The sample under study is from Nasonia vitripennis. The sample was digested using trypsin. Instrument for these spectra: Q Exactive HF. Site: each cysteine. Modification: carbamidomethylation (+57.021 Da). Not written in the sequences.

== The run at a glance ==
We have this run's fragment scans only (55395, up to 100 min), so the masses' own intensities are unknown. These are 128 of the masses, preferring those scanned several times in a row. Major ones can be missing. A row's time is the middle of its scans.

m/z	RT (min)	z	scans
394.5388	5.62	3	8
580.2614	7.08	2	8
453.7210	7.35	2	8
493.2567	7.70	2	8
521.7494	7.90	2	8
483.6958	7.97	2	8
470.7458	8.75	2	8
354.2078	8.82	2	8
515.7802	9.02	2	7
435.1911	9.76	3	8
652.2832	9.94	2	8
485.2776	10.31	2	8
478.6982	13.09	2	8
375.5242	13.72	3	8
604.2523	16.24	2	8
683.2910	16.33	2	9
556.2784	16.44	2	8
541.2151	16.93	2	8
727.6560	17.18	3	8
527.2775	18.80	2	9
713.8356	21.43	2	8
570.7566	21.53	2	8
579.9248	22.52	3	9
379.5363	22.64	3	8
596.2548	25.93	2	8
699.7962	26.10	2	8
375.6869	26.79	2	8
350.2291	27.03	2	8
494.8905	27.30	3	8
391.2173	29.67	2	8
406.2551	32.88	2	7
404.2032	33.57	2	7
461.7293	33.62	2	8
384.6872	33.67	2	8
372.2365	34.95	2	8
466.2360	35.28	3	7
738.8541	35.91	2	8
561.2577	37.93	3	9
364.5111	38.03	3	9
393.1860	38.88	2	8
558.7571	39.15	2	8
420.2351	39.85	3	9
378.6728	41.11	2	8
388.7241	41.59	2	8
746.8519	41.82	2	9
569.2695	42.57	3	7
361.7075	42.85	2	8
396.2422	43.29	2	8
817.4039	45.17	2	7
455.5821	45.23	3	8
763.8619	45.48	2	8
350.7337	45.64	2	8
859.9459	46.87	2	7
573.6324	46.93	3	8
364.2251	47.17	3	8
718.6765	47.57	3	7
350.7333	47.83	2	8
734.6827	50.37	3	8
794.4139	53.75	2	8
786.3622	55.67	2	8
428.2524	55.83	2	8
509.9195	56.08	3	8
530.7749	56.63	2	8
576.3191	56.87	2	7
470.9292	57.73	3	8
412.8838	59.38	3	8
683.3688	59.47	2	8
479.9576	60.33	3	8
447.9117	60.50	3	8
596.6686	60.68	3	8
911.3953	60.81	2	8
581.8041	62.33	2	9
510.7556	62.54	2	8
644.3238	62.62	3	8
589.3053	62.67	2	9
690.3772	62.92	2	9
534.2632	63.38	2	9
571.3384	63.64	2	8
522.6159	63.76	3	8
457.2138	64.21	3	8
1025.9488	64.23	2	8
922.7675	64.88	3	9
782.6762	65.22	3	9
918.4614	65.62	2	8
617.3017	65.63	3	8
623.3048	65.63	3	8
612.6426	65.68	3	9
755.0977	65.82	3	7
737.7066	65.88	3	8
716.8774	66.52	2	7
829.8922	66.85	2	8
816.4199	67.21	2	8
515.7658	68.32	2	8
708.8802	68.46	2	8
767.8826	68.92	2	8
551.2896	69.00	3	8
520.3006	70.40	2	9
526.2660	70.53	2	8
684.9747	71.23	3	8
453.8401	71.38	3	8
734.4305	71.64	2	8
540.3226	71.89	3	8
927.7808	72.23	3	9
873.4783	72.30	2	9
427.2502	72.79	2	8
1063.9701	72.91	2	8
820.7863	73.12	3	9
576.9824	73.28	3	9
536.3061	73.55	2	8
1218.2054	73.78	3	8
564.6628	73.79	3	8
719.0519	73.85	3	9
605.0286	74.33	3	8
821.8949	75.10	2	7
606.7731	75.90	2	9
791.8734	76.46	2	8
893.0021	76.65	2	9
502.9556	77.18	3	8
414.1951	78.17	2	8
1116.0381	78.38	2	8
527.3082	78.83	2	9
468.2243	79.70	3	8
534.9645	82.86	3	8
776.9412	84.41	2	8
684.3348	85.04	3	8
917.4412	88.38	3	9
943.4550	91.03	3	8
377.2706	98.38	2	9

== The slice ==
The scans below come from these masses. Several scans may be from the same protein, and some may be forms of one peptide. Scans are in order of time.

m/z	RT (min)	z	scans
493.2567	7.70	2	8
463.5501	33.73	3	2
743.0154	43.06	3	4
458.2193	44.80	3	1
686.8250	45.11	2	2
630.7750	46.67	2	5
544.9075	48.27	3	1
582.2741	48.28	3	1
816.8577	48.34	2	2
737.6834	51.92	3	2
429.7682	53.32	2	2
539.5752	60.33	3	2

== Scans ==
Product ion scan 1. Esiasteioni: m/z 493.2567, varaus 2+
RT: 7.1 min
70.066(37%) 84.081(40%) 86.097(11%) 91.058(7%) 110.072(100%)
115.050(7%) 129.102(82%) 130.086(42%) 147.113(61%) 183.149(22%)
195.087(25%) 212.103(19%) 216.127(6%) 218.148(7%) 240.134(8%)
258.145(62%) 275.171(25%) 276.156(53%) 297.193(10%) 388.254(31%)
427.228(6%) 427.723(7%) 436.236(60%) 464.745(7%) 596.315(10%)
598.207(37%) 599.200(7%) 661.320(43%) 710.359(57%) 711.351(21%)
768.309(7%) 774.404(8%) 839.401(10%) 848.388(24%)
Proposed peptides:
- GGPINRDEK: 99%
From: Putative odorant binding protein 26 (OBP26, G8B1N1)
Fragment annotation: 70.066 imm(P), 84.081 imm(K-NH3), 86.097 imm(L/I), 115.050 b2, 129.102 y1-H2O, 130.086 y1-NH3, 147.113 y1, 212.103 b3, 258.145 y2-H2O, 276.156 y2, 427.228 y7-H2O++, 427.723 y7-NH3++, 436.236 y7++, 464.745 y8++, 596.315 int. PINRD, 661.320 y5, 710.359 b7, 774.404 y6, 839.401 b8
Likely also present: HGCQDIGAK (2+), giving 195.087 b2, 218.148 y2, 275.171 y3, 388.254 y4, 598.207 b5, 768.309 b7, 848.388 y8

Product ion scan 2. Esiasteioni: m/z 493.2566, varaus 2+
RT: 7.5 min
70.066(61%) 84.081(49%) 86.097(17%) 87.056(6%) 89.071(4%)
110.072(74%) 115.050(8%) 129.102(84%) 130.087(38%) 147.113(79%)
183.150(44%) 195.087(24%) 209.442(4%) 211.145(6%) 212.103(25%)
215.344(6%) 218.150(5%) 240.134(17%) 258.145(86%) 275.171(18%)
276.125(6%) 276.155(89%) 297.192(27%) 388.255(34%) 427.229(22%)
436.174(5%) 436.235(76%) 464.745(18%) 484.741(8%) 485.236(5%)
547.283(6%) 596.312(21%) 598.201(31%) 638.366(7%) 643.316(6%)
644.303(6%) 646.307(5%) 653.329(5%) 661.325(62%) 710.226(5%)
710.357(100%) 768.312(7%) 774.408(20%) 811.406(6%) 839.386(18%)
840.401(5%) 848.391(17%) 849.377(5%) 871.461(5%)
The same precursor as scan 1 and at about the same time. Recurring here: scan 1's b3, b7, y1, y2, y5, y6, y7++ and y8++.
Proposed peptides:
- GGPINRDEK: 99%
From: Putative odorant binding protein 26 (OBP26, G8B1N1)
Fragment annotation: 70.066 imm(P), 84.081 imm(K-NH3), 86.097 imm(L/I), 87.056 a2, 115.050 b2, 129.102 y1-H2O, 130.087 y1-NH3, 147.113 y1, 183.150 int. PI-CO, 211.145 int. PI, 212.103 b3, 258.145 y2-H2O, 276.155 y2, 427.229 y7-H2O++, 436.235 y7++, 464.745 y8++, 484.741 precursor-NH3++, 547.283 y4, 596.312 int. PINRD, 643.316 y5-H2O, 644.303 y5-NH3, 661.325 y5, 710.357 b7, 774.408 y6, 871.461 y7
Likely also present: HGCQDIGAK (2+), giving 195.087 b2, 218.150 y2, 275.171 y3, 388.255 y4, 598.201 b5, 768.312 b7, 848.391 y8

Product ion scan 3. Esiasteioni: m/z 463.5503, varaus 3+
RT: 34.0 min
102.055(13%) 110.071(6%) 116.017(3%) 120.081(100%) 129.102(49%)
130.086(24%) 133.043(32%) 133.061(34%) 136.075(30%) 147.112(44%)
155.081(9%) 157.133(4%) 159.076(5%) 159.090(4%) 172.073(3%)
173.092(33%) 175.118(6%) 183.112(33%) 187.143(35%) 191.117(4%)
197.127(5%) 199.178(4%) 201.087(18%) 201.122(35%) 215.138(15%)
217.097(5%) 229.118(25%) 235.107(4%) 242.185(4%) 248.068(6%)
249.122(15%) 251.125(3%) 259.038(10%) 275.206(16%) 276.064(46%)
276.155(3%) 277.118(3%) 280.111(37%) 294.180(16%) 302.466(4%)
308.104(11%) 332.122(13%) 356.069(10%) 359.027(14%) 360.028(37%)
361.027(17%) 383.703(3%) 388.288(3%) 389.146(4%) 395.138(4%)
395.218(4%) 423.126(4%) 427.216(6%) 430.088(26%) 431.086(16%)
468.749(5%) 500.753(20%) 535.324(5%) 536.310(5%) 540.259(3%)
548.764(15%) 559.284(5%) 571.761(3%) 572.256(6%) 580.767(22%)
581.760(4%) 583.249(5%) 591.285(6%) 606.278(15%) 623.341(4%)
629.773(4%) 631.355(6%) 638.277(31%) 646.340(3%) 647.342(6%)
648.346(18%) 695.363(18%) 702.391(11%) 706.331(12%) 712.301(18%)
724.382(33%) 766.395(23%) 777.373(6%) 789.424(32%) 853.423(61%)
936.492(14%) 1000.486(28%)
Proposed peptides:
- LDCFSACM[Oxidation]LKK: 99%
From: Putative odorant binding protein 26 (OBP26, G8B1N1)
Fragment annotation: 120.081 imm(F), 129.102 y1-H2O, 130.086 y1-NH3, 133.043 imm(C(cam)), 147.112 y1, 201.122 a2, 229.118 b2, 275.206 y2, 383.703 y6++, 388.288 y3, 389.146 b3, 395.138 int. CFS, 395.218 y7-CH4SO++, 427.216 y7++, 468.749 y8-CH4SO++, 500.753 y8++, 535.324 y4, 548.764 y9-CH4SO++, 571.761 y9-H2O++, 572.256 y9-NH3++, 580.767 y9++, 606.278 y10-CH4SO++, 629.773 y10-NH3++, 631.355 y5-CH4SO, 638.277 y10++, 695.363 y5, 702.391 y6-CH4SO, 766.395 y6, 789.424 y7-CH4SO, 853.423 y7, 936.492 y8-CH4SO, 1000.486 y8

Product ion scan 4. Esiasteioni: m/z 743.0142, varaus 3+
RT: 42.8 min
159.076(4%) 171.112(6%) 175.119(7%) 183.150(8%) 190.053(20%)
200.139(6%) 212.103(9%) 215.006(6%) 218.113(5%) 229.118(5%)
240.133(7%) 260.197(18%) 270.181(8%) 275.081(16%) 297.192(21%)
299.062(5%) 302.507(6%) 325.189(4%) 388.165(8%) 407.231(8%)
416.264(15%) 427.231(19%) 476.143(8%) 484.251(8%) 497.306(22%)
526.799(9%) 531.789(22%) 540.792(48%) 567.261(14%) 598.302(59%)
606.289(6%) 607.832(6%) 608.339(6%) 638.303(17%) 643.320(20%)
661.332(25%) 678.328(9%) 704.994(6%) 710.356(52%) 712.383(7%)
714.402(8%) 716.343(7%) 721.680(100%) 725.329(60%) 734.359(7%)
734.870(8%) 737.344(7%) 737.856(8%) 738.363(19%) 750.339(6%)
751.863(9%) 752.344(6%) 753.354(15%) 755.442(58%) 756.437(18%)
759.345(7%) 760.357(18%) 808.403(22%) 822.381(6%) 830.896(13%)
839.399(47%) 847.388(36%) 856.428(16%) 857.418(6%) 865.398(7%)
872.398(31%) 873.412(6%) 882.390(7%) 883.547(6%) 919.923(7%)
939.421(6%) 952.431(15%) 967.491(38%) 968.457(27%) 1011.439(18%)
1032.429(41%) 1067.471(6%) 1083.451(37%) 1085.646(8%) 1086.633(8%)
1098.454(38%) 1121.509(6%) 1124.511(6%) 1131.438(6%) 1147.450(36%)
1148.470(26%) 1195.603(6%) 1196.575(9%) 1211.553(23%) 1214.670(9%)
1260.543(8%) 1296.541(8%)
Compared with scan 1, this peptide measures about 1241.52 Da heavier. Recurring here: that scan's b3, b7 and b8.
Proposed peptides:
- GGPINRDEKLDCFSACM[Oxidation]LK: 99%
From: Putative odorant binding protein 26 (OBP26, G8B1N1)
Fragment annotation: 212.103 b3, 260.197 y2, 297.192 a4, 325.189 b4, 407.231 y3, 484.251 b9++, 531.789 b10-H2O++, 540.792 b10++, 567.261 y4, 598.302 b11++, 638.303 y5, 661.332 y6-CH4SO, 678.328 b12++, 704.994 y17+++, 710.356 b7, 721.680 precursor-CH4SO+++, 725.329 y6, 737.344 precursor-NH3+++, 750.339 y12-H2O++, 751.863 b13++, 759.345 y12++, 808.403 y7-CH4SO, 822.381 b8-NH3, 830.896 b15++, 839.399 b8, 872.398 y7, 967.491 b9, 1032.429 y8, 1083.451 y9-CH4SO, 1147.450 y9, 1195.603 b11, 1260.543 y10
Likely also present: NCLSEEFSEQSR (2+), giving 175.119 y1, 275.081 b2, 388.165 b3, 753.354 y6, 882.390 y7, 1011.439 y8, 1211.553 y10

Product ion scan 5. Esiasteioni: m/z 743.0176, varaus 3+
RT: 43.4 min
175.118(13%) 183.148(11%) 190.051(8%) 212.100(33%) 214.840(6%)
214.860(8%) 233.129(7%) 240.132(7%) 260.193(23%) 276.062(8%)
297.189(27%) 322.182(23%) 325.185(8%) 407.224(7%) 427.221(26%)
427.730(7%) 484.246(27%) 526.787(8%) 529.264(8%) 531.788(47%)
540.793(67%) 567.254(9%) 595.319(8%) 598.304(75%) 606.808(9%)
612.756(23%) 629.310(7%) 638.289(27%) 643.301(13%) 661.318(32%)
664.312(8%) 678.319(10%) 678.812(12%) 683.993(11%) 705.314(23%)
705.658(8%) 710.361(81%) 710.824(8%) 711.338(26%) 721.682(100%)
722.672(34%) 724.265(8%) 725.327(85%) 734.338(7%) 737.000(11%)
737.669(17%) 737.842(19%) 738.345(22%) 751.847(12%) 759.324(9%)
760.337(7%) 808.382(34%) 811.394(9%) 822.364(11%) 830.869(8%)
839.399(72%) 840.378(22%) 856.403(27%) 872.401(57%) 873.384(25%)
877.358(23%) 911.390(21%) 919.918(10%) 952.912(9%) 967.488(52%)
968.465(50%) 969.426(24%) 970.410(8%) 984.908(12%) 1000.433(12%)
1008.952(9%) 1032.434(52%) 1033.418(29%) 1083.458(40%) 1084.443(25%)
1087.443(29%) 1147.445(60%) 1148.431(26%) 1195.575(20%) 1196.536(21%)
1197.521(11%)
Same precursor as scan 4. The peaks in common include that scan's y2, y3, y4, y5, y6, y7, y8 and y9.
Proposed peptides:
- GGPINRDEKLDCFSACM[Oxidation]LK: 99%
From: Putative odorant binding protein 26 (OBP26, G8B1N1)
Fragment annotation: 212.100 b3, 260.193 y2, 276.062 int. DC, 297.189 a4, 325.185 b4, 407.224 y3, 484.246 b9++, 531.788 b10-H2O++, 540.793 b10++, 567.254 y4, 595.319 b6, 598.304 b11++, 638.289 y5, 678.319 b12++, 710.361 b7, 725.327 y6, 737.000 precursor-H2O+++, 751.847 b13++, 759.324 y12++, 811.394 a8, 822.364 b8-NH3, 830.869 b15++, 839.399 b8, 872.401 y7, 967.488 b9, 1032.434 y8, 1083.458 y9-CH4SO, 1147.445 y9, 1195.575 b11, 1196.536 y10-CH4SO

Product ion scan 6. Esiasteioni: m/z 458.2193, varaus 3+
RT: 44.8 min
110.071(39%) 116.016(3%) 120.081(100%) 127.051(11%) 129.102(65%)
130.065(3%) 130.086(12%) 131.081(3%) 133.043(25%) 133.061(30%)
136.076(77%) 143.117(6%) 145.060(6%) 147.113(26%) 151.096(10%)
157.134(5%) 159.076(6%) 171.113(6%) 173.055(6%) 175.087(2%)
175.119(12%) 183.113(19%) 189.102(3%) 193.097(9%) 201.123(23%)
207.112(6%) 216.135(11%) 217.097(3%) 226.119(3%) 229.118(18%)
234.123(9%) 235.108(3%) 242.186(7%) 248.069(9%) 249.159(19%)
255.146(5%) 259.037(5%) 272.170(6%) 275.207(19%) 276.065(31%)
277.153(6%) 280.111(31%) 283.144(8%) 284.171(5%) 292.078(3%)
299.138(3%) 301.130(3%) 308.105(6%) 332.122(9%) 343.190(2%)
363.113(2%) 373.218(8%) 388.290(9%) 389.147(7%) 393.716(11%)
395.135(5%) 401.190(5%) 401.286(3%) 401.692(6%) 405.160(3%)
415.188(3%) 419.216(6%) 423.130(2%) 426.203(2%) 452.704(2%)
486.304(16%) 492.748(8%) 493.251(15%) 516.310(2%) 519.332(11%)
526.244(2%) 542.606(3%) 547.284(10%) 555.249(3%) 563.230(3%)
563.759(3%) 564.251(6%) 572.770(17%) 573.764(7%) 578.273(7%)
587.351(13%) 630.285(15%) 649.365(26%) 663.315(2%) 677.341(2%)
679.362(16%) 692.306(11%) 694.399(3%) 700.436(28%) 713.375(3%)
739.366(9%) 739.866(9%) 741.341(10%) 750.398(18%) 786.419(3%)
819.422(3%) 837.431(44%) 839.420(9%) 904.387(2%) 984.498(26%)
Compared with scan 3, the neutral mass is about 15.99 Da lighter. Shared peaks include that scan's b2, b3, y1, y2 and y3. Shifted by that mass, divided by the ion's charge: that scan's y4 to 519.332, y5 to 679.362, y6 to 750.398, y7 to 837.431, y7++ to 419.216.
Proposed peptides:
- LDCFSACMLKK: 99%
From: Putative odorant binding protein 26 (OBP26, G8B1N1)
Fragment annotation: 120.081 imm(F), 129.102 y1-H2O, 130.086 y1-NH3, 133.043 imm(C(cam)), 147.113 y1, 201.123 a2, 229.118 b2, 275.207 y2, 363.113 int. ACM, 388.290 y3, 389.147 b3, 395.135 int. CFS, 405.160 int. CML, 419.216 y7++, 423.130 int. DCF, 492.748 y8++, 519.332 y4, 563.759 y9-H2O++, 564.251 y9-NH3++, 572.770 y9++, 630.285 y10++, 679.362 y5, 750.398 y6, 819.422 y7-H2O, 837.431 y7, 984.498 y8

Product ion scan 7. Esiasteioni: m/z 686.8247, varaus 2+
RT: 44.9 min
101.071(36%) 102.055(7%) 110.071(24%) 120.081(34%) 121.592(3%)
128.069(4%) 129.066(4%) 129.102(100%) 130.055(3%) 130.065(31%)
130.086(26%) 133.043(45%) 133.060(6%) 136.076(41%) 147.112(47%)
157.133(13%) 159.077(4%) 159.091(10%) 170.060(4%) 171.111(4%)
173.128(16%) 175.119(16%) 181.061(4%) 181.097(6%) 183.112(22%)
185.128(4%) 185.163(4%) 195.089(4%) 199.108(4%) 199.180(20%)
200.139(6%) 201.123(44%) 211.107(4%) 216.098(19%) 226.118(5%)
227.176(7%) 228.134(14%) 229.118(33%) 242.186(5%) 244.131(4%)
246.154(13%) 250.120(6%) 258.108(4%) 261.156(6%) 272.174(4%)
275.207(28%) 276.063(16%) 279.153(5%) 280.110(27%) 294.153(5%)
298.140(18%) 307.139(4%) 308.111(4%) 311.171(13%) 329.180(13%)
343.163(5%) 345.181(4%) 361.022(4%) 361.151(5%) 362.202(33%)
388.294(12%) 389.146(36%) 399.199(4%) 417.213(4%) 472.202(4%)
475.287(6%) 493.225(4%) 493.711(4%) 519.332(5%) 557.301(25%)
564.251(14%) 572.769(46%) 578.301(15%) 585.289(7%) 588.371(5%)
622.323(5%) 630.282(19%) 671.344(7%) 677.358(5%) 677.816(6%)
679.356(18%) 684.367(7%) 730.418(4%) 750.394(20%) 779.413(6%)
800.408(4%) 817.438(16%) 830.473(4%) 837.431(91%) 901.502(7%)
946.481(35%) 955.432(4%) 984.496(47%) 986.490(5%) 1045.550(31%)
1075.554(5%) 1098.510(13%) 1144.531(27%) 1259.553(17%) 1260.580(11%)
Same neutral mass as scan 6, in a different charge state and at about the same time. The peaks in common include scan 6's y3, y4, y5, y6, y7, y8, y9++ and y10++.
Proposed peptides:
- LDCFSACMLKK: 99%
From: Putative odorant binding protein 26 (OBP26, G8B1N1)
Fragment annotation: 120.081 imm(F), 129.102 y1-H2O, 130.086 y1-NH3, 133.043 imm(C(cam)), 147.112 y1, 201.123 a2, 211.107 b2-H2O, 229.118 b2, 275.207 y2, 361.151 a3, 388.294 y3, 389.146 b3, 519.332 y4, 564.251 y9-NH3++, 572.769 y9++, 630.282 y10++, 677.816 precursor-H2O++, 679.356 y5, 750.394 y6, 837.431 y7, 984.496 y8, 1144.531 y9, 1259.553 y10
Likely also present: LSQVENDLITNK (2+), giving 261.156 y2, 329.180 b3, 362.202 y3, 475.287 y4, 588.371 y5, 817.438 y7, 946.481 y8, 1045.550 y9

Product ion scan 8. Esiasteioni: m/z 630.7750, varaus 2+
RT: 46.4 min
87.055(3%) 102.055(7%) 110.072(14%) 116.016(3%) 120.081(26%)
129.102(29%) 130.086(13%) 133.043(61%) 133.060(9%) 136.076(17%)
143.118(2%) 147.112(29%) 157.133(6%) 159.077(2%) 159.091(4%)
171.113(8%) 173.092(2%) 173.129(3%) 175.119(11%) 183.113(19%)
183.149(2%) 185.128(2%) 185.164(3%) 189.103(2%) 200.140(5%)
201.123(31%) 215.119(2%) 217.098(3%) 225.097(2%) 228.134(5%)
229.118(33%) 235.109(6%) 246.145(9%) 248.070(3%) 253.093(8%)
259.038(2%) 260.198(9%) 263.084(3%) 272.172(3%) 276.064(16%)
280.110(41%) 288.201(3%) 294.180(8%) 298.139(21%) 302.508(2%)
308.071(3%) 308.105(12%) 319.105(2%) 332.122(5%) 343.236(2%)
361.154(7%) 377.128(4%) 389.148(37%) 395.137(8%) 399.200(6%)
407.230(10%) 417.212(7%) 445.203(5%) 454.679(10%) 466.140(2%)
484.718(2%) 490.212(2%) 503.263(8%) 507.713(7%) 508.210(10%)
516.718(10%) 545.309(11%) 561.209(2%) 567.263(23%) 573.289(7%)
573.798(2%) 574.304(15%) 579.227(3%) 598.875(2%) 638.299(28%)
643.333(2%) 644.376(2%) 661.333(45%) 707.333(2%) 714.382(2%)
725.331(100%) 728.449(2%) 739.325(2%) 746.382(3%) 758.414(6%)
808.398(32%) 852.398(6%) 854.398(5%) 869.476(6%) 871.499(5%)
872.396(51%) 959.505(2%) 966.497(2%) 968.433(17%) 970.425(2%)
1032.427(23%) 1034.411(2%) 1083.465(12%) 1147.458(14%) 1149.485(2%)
Relative to scan 3, the neutral mass is about 128.09 Da lighter. Shared peaks include that scan's b2, b3 and y1. Shifted by that mass: scan 3's y3 to 260.198 (y2 here), y4 to 407.230 (y3 here), y5 to 567.263 (y4 here), y6 to 638.299 (y5 here), y7 to 725.331 (y6 here).
Proposed peptides:
- LDCFSACM[Oxidation]LK: 99%
From: Putative odorant binding protein 26 (OBP26, G8B1N1)
Fragment annotation: 120.081 imm(F), 129.102 y1-H2O, 130.086 y1-NH3, 133.043 imm(C(cam)), 147.112 y1, 159.077 int. SA, 201.123 a2, 217.098 int. FS-H2O, 229.118 b2, 235.109 int. FS, 248.070 int. DC-CO, 260.198 y2, 276.064 int. DC, 280.110 int. CF-CO, 308.071 int. CM[Oxidation], 308.105 int. CF, 319.105 int. SAC, 343.236 y3-CH4SO, 361.154 a3, 377.128 int. CFS-H2O, 389.148 b3, 395.137 int. CFS, 407.230 y3, 466.140 int. SACM[Oxidation], 484.718 y8-CH4SO++, 503.263 y4-CH4SO, 507.713 y8-H2O++, 508.210 y8-NH3++, 516.718 y8++, 567.263 y4, 574.304 y5-CH4SO, 638.299 y5, 661.333 y6-CH4SO, 725.331 y6, 808.398 y7-CH4SO, 872.396 y7, 968.433 y8-CH4SO, 1032.427 y8, 1147.458 y9

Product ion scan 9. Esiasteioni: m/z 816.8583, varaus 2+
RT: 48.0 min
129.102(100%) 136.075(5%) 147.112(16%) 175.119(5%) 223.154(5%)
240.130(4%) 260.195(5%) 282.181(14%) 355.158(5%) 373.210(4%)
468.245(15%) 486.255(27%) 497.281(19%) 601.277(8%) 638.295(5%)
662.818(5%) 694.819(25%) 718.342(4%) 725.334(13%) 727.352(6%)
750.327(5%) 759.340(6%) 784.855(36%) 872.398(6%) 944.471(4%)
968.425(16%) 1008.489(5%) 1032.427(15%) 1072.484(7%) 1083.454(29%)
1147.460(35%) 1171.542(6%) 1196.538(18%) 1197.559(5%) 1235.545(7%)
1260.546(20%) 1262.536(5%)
Against scan 8, the neutral mass is about 372.17 Da heavier. Recurring here: scan 8's y1, y2, y5, y6, y7, y8 and y9. Moved by the same mass: that scan's b2 to 601.277 (b5 here).
Proposed peptides:
- DEKLDCFSACM[Oxidation]LK: 99%
From: Putative odorant binding protein 26 (OBP26, G8B1N1)
Fragment annotation: 129.102 y1-H2O, 147.112 y1, 260.195 y2, 355.158 b3-H2O, 468.245 b4-H2O, 486.255 b4, 601.277 b5, 638.295 y5, 662.818 y11-CH4SO++, 694.819 y11++, 725.334 y6, 750.327 y12-H2O++, 759.340 y12++, 784.855 precursor-CH4SO++, 872.398 y7, 968.425 y8-CH4SO, 1032.427 y8, 1083.454 y9-CH4SO, 1147.460 y9, 1196.538 y10-CH4SO, 1260.546 y10

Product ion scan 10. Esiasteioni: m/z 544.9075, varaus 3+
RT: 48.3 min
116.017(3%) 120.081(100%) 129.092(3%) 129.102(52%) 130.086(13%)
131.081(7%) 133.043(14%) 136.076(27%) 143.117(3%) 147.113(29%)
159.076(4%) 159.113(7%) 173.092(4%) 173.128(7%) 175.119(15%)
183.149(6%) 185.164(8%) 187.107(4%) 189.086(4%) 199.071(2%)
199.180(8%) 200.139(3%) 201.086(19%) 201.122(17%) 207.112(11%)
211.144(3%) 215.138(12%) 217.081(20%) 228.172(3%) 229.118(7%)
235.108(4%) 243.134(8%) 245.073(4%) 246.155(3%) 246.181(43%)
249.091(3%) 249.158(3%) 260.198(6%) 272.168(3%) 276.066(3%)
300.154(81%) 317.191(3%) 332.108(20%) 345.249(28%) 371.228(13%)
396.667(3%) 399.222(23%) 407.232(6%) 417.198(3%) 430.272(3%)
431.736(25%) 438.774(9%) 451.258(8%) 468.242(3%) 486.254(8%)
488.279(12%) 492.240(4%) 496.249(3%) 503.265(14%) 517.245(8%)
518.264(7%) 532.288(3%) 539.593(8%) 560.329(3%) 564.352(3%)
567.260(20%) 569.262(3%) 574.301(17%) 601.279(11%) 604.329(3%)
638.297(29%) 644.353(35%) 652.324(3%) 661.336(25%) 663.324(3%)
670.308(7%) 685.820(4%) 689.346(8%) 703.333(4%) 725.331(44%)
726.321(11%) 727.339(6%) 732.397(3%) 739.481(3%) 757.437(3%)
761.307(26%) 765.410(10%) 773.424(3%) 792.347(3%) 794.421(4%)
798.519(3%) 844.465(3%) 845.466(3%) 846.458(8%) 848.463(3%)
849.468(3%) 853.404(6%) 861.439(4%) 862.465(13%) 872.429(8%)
Same neutral mass as scan 9, in a different charge state and at about the same time. Recurring here: that scan's b4, b5, y1, y2, y5 and y6.
Proposed peptides:
- DEKLDCFSACM[Oxidation]LK: 99%
From: Putative odorant binding protein 26 (OBP26, G8B1N1)
Fragment annotation: 120.081 imm(F), 129.102 y1-H2O, 130.086 y1-NH3, 133.043 imm(C(cam)), 147.113 y1, 217.081 a2, 245.073 b2, 260.198 y2, 371.228 int. EKL, 407.232 y3, 468.242 b4-H2O, 486.254 b4, 503.265 y4-CH4SO, 517.245 int. KLDC, 567.260 y4, 574.301 y5-CH4SO, 601.279 b5, 638.297 y5, 661.336 y6-CH4SO, 685.820 y11-H2O++, 725.331 y6, 761.307 b6

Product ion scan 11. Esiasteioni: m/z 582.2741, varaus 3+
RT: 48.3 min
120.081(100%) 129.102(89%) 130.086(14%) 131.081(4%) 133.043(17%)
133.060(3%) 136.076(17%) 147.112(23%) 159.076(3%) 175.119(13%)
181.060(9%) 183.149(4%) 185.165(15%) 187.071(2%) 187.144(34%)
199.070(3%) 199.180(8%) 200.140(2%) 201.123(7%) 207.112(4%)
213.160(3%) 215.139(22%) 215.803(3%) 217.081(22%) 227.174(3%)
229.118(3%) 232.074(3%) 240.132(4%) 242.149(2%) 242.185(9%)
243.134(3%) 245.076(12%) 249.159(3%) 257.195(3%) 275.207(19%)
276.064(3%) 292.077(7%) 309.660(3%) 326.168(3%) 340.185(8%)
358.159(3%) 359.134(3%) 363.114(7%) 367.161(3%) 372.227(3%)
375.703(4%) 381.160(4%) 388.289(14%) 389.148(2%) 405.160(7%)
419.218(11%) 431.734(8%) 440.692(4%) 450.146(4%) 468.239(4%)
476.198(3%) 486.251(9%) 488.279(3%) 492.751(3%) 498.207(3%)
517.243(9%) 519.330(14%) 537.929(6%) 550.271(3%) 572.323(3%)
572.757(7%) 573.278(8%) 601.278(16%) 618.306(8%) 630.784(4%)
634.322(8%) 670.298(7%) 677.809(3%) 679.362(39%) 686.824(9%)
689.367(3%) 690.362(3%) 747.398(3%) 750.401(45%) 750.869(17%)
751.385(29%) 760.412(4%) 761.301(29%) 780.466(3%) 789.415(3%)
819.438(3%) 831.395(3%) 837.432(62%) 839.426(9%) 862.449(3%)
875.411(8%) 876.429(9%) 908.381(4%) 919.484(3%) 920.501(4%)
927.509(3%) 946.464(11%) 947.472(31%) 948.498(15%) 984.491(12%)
Relative to scan 6, this peptide measures about 372.16 Da heavier. Shared peaks include scan 6's y3, y4, y5, y6, y7, y7++, y8 and y8++. Shifted by that mass: that scan's b2 to 601.278 (b5 here), b3 to 761.301 (b6 here).
Proposed peptides:
- DEKLDCFSACMLKK: 99%
From: Putative odorant binding protein 26 (OBP26, G8B1N1)
Fragment annotation: 120.081 imm(F), 129.102 y1-H2O, 130.086 y1-NH3, 131.081 int. SA-CO, 133.043 imm(C(cam)), 147.112 y1, 159.076 int. SA, 201.123 int. LD-CO, 217.081 a2, 229.118 int. LD, 232.074 int. AC, 242.185 int. KL, 245.076 b2, 257.195 y2-H2O, 275.207 y2, 276.064 int. DC, 292.077 int. CM, 340.185 y5++, 363.114 int. ACM, 375.703 y6++, 381.160 b6++, 388.289 y3, 389.148 int. LDC, 405.160 int. CML, 419.218 y7++, 450.146 int. SACM, 468.239 b4-H2O, 476.198 int. ACML, 486.251 b4, 492.751 y8++, 498.207 b8++, 517.243 int. KLDC, 519.330 y4, 601.278 b5, 677.809 y11-H2O++, 679.362 y5, 686.824 y11++, 750.401 y6, 750.869 y12++, 761.301 b6, 837.432 y7, 908.381 b7, 984.491 y8

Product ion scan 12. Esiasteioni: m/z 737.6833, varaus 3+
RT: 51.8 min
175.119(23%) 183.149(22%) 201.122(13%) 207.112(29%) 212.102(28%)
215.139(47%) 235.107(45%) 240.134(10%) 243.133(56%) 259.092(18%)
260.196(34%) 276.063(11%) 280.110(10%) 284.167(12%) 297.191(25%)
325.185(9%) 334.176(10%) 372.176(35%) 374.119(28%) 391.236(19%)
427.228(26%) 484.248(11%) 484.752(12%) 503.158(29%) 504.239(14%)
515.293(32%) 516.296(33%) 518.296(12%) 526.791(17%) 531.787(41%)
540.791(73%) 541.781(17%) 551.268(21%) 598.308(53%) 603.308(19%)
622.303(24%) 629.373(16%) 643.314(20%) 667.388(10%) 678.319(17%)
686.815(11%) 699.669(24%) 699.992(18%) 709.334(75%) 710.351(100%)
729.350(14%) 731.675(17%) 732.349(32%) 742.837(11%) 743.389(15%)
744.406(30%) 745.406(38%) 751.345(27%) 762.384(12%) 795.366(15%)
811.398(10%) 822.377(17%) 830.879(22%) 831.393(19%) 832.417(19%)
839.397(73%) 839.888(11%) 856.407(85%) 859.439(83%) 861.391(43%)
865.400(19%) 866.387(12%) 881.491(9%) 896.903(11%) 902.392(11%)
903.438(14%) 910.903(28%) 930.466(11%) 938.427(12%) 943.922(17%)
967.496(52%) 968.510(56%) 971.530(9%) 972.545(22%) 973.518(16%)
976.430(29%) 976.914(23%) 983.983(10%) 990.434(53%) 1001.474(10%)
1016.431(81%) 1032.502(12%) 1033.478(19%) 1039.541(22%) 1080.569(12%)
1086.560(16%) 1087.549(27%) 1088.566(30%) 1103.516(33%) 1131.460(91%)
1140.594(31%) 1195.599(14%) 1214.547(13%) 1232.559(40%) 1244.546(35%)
Against scan 4, the neutral mass is about 15.99 Da lighter. Shared peaks include that scan's b9, b9++, b10++, b11, b11++, b12++, b15++ and y2. Moved by the same mass: that scan's y3 to 391.236, y4 to 551.268, y5 to 622.303, y6 to 709.334, y7 to 856.407.
Proposed peptides:
- GGPINRDEKLDCFSACMLK: 99%
From: Putative odorant binding protein 26 (OBP26, G8B1N1)
Fragment annotation: 207.112 int. FS-CO, 212.102 b3, 235.107 int. FS, 260.196 y2, 276.063 int. DC, 297.191 a4, 325.185 b4, 391.236 y3, 484.248 b9++, 484.752 b9++ iso1, 531.787 b10-H2O++, 540.791 b10++, 551.268 y4, 598.308 b11++, 622.303 y5, 678.319 b12++, 686.815 y11++, 699.669 y17+++, 709.334 y6, 710.351 b7, 731.675 precursor-H2O+++, 751.345 y12++, 795.366 b14++, 811.398 a8, 822.377 b8-NH3, 830.879 b15++, 839.397 b8, 856.407 y7, 902.392 b16-NH3++, 910.903 b16++, 943.922 y15++, 967.496 b9, 976.430 b17++, 1016.431 y8, 1080.569 b10, 1131.460 y9, 1195.599 b11, 1244.546 y10
Likely also present: IEELEEEVEAER (2+), giving 175.119 y1, 243.133 b2, 372.176 b3, 504.239 y4, 603.308 y5, 732.349 y6, 861.391 y7, 990.434 y8, 1103.516 y9, 1232.559 y10

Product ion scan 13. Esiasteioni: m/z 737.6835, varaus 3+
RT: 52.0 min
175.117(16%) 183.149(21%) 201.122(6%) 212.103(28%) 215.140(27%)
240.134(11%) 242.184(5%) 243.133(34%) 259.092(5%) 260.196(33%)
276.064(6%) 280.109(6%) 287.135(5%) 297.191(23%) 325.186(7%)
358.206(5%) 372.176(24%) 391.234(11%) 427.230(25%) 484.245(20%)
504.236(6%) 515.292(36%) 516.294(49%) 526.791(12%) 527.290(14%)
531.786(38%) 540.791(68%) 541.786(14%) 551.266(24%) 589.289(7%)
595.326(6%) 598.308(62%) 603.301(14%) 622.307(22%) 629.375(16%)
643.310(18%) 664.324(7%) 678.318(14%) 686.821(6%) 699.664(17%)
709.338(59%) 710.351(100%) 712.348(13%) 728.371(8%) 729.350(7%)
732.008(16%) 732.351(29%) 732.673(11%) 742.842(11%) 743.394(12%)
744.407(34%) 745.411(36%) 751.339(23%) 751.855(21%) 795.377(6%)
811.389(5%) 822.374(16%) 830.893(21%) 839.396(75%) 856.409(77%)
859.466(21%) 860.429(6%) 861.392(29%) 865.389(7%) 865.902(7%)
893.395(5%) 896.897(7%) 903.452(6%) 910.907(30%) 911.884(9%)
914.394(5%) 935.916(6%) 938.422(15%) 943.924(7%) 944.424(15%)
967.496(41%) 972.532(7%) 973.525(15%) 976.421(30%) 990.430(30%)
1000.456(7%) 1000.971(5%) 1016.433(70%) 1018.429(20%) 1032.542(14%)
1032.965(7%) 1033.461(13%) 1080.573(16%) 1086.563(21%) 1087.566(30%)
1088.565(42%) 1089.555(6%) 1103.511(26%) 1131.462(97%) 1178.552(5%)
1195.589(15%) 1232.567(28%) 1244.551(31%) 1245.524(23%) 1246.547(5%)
The same precursor as scan 12 and at about the same time. The peaks in common include scan 12's y7, y8, y9, y10, y11++, y12++, y15++ and y17+++.
Proposed peptides:
- GGPINRDEKLDCFSACMLK: 99%
From: Putative odorant binding protein 26 (OBP26, G8B1N1)
Fragment annotation: 212.103 b3, 242.184 y2-H2O, 260.196 y2, 276.064 int. DC, 297.191 a4, 325.186 b4, 391.234 y3, 484.245 b9++, 531.786 b10-H2O++, 540.791 b10++, 551.266 y4, 595.326 b6, 598.308 b11++, 622.307 y5, 678.318 b12++, 686.821 y11++, 699.664 y17+++, 709.338 y6, 710.351 b7, 732.008 precursor-NH3+++, 742.842 b13-H2O++, 751.339 y12++, 751.855 b13++, 795.377 b14++, 822.374 b8-NH3, 830.893 b15++, 839.396 b8, 856.409 y7, 910.907 b16++, 943.924 y15++, 944.424 y15++ iso1, 967.496 b9, 976.421 b17++, 1000.456 y16++, 1016.433 y8, 1032.965 b18++, 1033.461 b18++ iso1, 1080.573 b10, 1131.462 y9, 1195.589 b11, 1244.551 y10
Likely also present: IEELEEEVEAER (2+), giving 175.117 y1, 243.133 b2, 372.176 b3, 504.236 y4, 732.351 y6, 861.392 y7, 990.430 y8, 1103.511 y9, 1232.567 y10

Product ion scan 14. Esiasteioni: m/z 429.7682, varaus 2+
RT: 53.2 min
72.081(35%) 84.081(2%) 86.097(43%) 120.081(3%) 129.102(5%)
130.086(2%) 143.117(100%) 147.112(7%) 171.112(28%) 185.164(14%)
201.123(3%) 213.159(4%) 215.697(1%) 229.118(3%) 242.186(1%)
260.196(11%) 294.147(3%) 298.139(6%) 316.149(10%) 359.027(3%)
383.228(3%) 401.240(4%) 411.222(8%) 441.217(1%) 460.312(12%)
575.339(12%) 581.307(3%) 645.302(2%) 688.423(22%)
Proposed peptides:
- AVIDSIIK: 99%
From: Putative odorant binding protein 26 (OBP26, G8B1N1)
Fragment annotation: 72.081 imm(V), 84.081 imm(K-NH3), 86.097 imm(L/I), 129.102 y1-H2O, 130.086 y1-NH3, 143.117 a2, 147.112 y1, 171.112 b2, 185.164 int. VI-CO, 201.123 int. SI, 213.159 int. VI, 229.118 int. ID, 242.186 y2-H2O, 260.196 y2, 298.139 int. IDS-H2O, 316.149 int. IDS, 460.312 y4, 575.339 y5, 688.423 y6

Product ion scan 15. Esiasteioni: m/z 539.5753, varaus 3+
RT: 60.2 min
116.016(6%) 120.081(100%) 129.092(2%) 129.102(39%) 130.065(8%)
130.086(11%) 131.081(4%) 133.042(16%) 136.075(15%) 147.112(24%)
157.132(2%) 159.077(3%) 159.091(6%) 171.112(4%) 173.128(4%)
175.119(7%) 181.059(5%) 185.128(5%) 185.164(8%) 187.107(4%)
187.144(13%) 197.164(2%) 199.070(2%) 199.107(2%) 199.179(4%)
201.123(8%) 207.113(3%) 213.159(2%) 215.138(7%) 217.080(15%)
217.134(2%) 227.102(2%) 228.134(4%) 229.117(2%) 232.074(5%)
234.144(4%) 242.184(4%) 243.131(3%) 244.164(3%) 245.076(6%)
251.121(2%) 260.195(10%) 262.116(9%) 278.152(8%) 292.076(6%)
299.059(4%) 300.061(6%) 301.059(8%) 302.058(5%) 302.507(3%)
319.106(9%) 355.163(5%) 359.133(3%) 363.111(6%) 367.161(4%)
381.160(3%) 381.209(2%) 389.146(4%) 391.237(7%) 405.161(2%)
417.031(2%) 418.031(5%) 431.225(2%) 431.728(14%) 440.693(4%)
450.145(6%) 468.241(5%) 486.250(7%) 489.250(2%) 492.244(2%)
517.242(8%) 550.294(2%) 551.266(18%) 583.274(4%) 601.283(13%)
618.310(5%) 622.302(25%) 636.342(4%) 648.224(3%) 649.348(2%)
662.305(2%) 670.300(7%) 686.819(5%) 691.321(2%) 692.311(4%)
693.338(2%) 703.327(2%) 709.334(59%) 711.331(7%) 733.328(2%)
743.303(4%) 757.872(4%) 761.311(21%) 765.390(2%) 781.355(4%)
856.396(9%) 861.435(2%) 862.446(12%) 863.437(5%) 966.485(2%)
Relative to scan 10, the neutral mass is about 16.00 Da lighter. Shared peaks include scan 10's b2, b4, b5, b6, y1 and y2. Moved by the same mass: that scan's y3 to 391.237, y4 to 551.266, y5 to 622.302, y6 to 709.334.
Proposed peptides:
- DEKLDCFSACMLK: 99%
From: Putative odorant binding protein 26 (OBP26, G8B1N1)
Fragment annotation: 120.081 imm(F), 129.102 y1-H2O, 130.086 y1-NH3, 131.081 int. SA-CO, 133.042 imm(C(cam)), 147.112 y1, 159.077 int. SA, 201.123 int. LD-CO, 217.080 a2, 229.117 int. LD, 232.074 int. AC, 242.184 y2-H2O, 245.076 b2, 260.195 y2, 292.076 int. CM, 319.106 int. SAC, 355.163 b3-H2O, 363.111 int. ACM, 381.160 b6++, 389.146 int. LDC, 391.237 y3, 405.161 int. CML, 450.145 int. SACM, 468.241 b4-H2O, 486.250 b4, 517.242 int. KLDC, 551.266 y4, 583.274 b5-H2O, 601.283 b5, 622.302 y5, 686.819 y11++, 691.321 y6-H2O, 692.311 y6-NH3, 709.334 y6, 743.303 b6-H2O, 761.311 b6, 856.396 y7

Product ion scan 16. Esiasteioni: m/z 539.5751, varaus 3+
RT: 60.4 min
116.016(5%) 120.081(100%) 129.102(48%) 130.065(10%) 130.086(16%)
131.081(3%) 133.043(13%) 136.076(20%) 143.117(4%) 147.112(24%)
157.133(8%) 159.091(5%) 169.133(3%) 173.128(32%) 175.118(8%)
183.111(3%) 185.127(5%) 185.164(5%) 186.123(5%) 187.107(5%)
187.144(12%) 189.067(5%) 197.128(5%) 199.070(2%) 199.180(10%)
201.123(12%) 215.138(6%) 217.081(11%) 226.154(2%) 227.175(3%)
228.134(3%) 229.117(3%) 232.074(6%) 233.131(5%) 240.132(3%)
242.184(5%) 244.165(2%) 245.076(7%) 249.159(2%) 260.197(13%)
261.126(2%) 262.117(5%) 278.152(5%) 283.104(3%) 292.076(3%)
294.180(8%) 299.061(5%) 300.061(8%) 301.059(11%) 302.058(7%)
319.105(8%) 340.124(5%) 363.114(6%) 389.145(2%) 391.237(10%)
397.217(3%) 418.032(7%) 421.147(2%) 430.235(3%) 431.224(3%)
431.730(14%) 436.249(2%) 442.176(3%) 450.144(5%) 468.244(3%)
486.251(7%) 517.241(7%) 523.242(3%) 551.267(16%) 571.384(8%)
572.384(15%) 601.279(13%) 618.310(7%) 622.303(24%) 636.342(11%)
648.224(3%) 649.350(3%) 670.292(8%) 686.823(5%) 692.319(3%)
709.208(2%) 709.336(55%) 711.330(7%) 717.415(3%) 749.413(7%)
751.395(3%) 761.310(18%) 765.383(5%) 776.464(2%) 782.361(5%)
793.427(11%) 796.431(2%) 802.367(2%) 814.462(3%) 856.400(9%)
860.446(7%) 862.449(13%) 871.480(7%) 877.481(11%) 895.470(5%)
Same precursor as scan 15 and at about the same time. Recurring here: that scan's y1, y2, y3, y4, y5, y6, y7 and y11++.
Proposed peptides:
- DEKLDCFSACMLK: 99%
From: Putative odorant binding protein 26 (OBP26, G8B1N1)
Fragment annotation: 120.081 imm(F), 129.102 y1-H2O, 130.086 y1-NH3, 133.043 imm(C(cam)), 147.112 y1, 217.081 a2, 242.184 y2-H2O, 245.076 b2, 260.197 y2, 319.105 int. SAC, 363.114 int. ACM, 389.145 int. LDC, 391.237 y3, 450.144 int. SACM, 468.244 b4-H2O, 486.251 b4, 517.241 int. KLDC, 551.267 y4, 601.279 b5, 622.303 y5, 686.823 y11++, 709.336 y6, 761.310 b6, 856.400 y7

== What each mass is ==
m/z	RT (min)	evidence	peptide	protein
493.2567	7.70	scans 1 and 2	GGPINRDEK	OBP26
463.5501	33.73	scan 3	LDCFSACM[Oxidation]LKK	OBP26
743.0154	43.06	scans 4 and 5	GGPINRDEKLDCFSACM[Oxidation]LK	OBP26
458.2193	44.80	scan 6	LDCFSACMLKK	OBP26
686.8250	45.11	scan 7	LDCFSACMLKK	OBP26
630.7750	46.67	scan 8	LDCFSACM[Oxidation]LK	OBP26
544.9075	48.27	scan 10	DEKLDCFSACM[Oxidation]LK	OBP26
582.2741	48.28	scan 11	DEKLDCFSACMLKK	OBP26
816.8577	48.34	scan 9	DEKLDCFSACM[Oxidation]LK	OBP26
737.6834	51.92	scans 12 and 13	GGPINRDEKLDCFSACMLK	OBP26
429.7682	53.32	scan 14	AVIDSIIK	OBP26
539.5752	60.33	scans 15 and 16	DEKLDCFSACMLK	OBP26

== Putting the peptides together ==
- Scans 1, 2, 3, 4, 5, 6, 7, 8, 9, 10, 11, 12, 13, 14, 15 and 16: 7 peptides of Putative odorant binding protein 26 (OBP26, G8B1N1). These scans cover residues 44-71 of its 136 residues.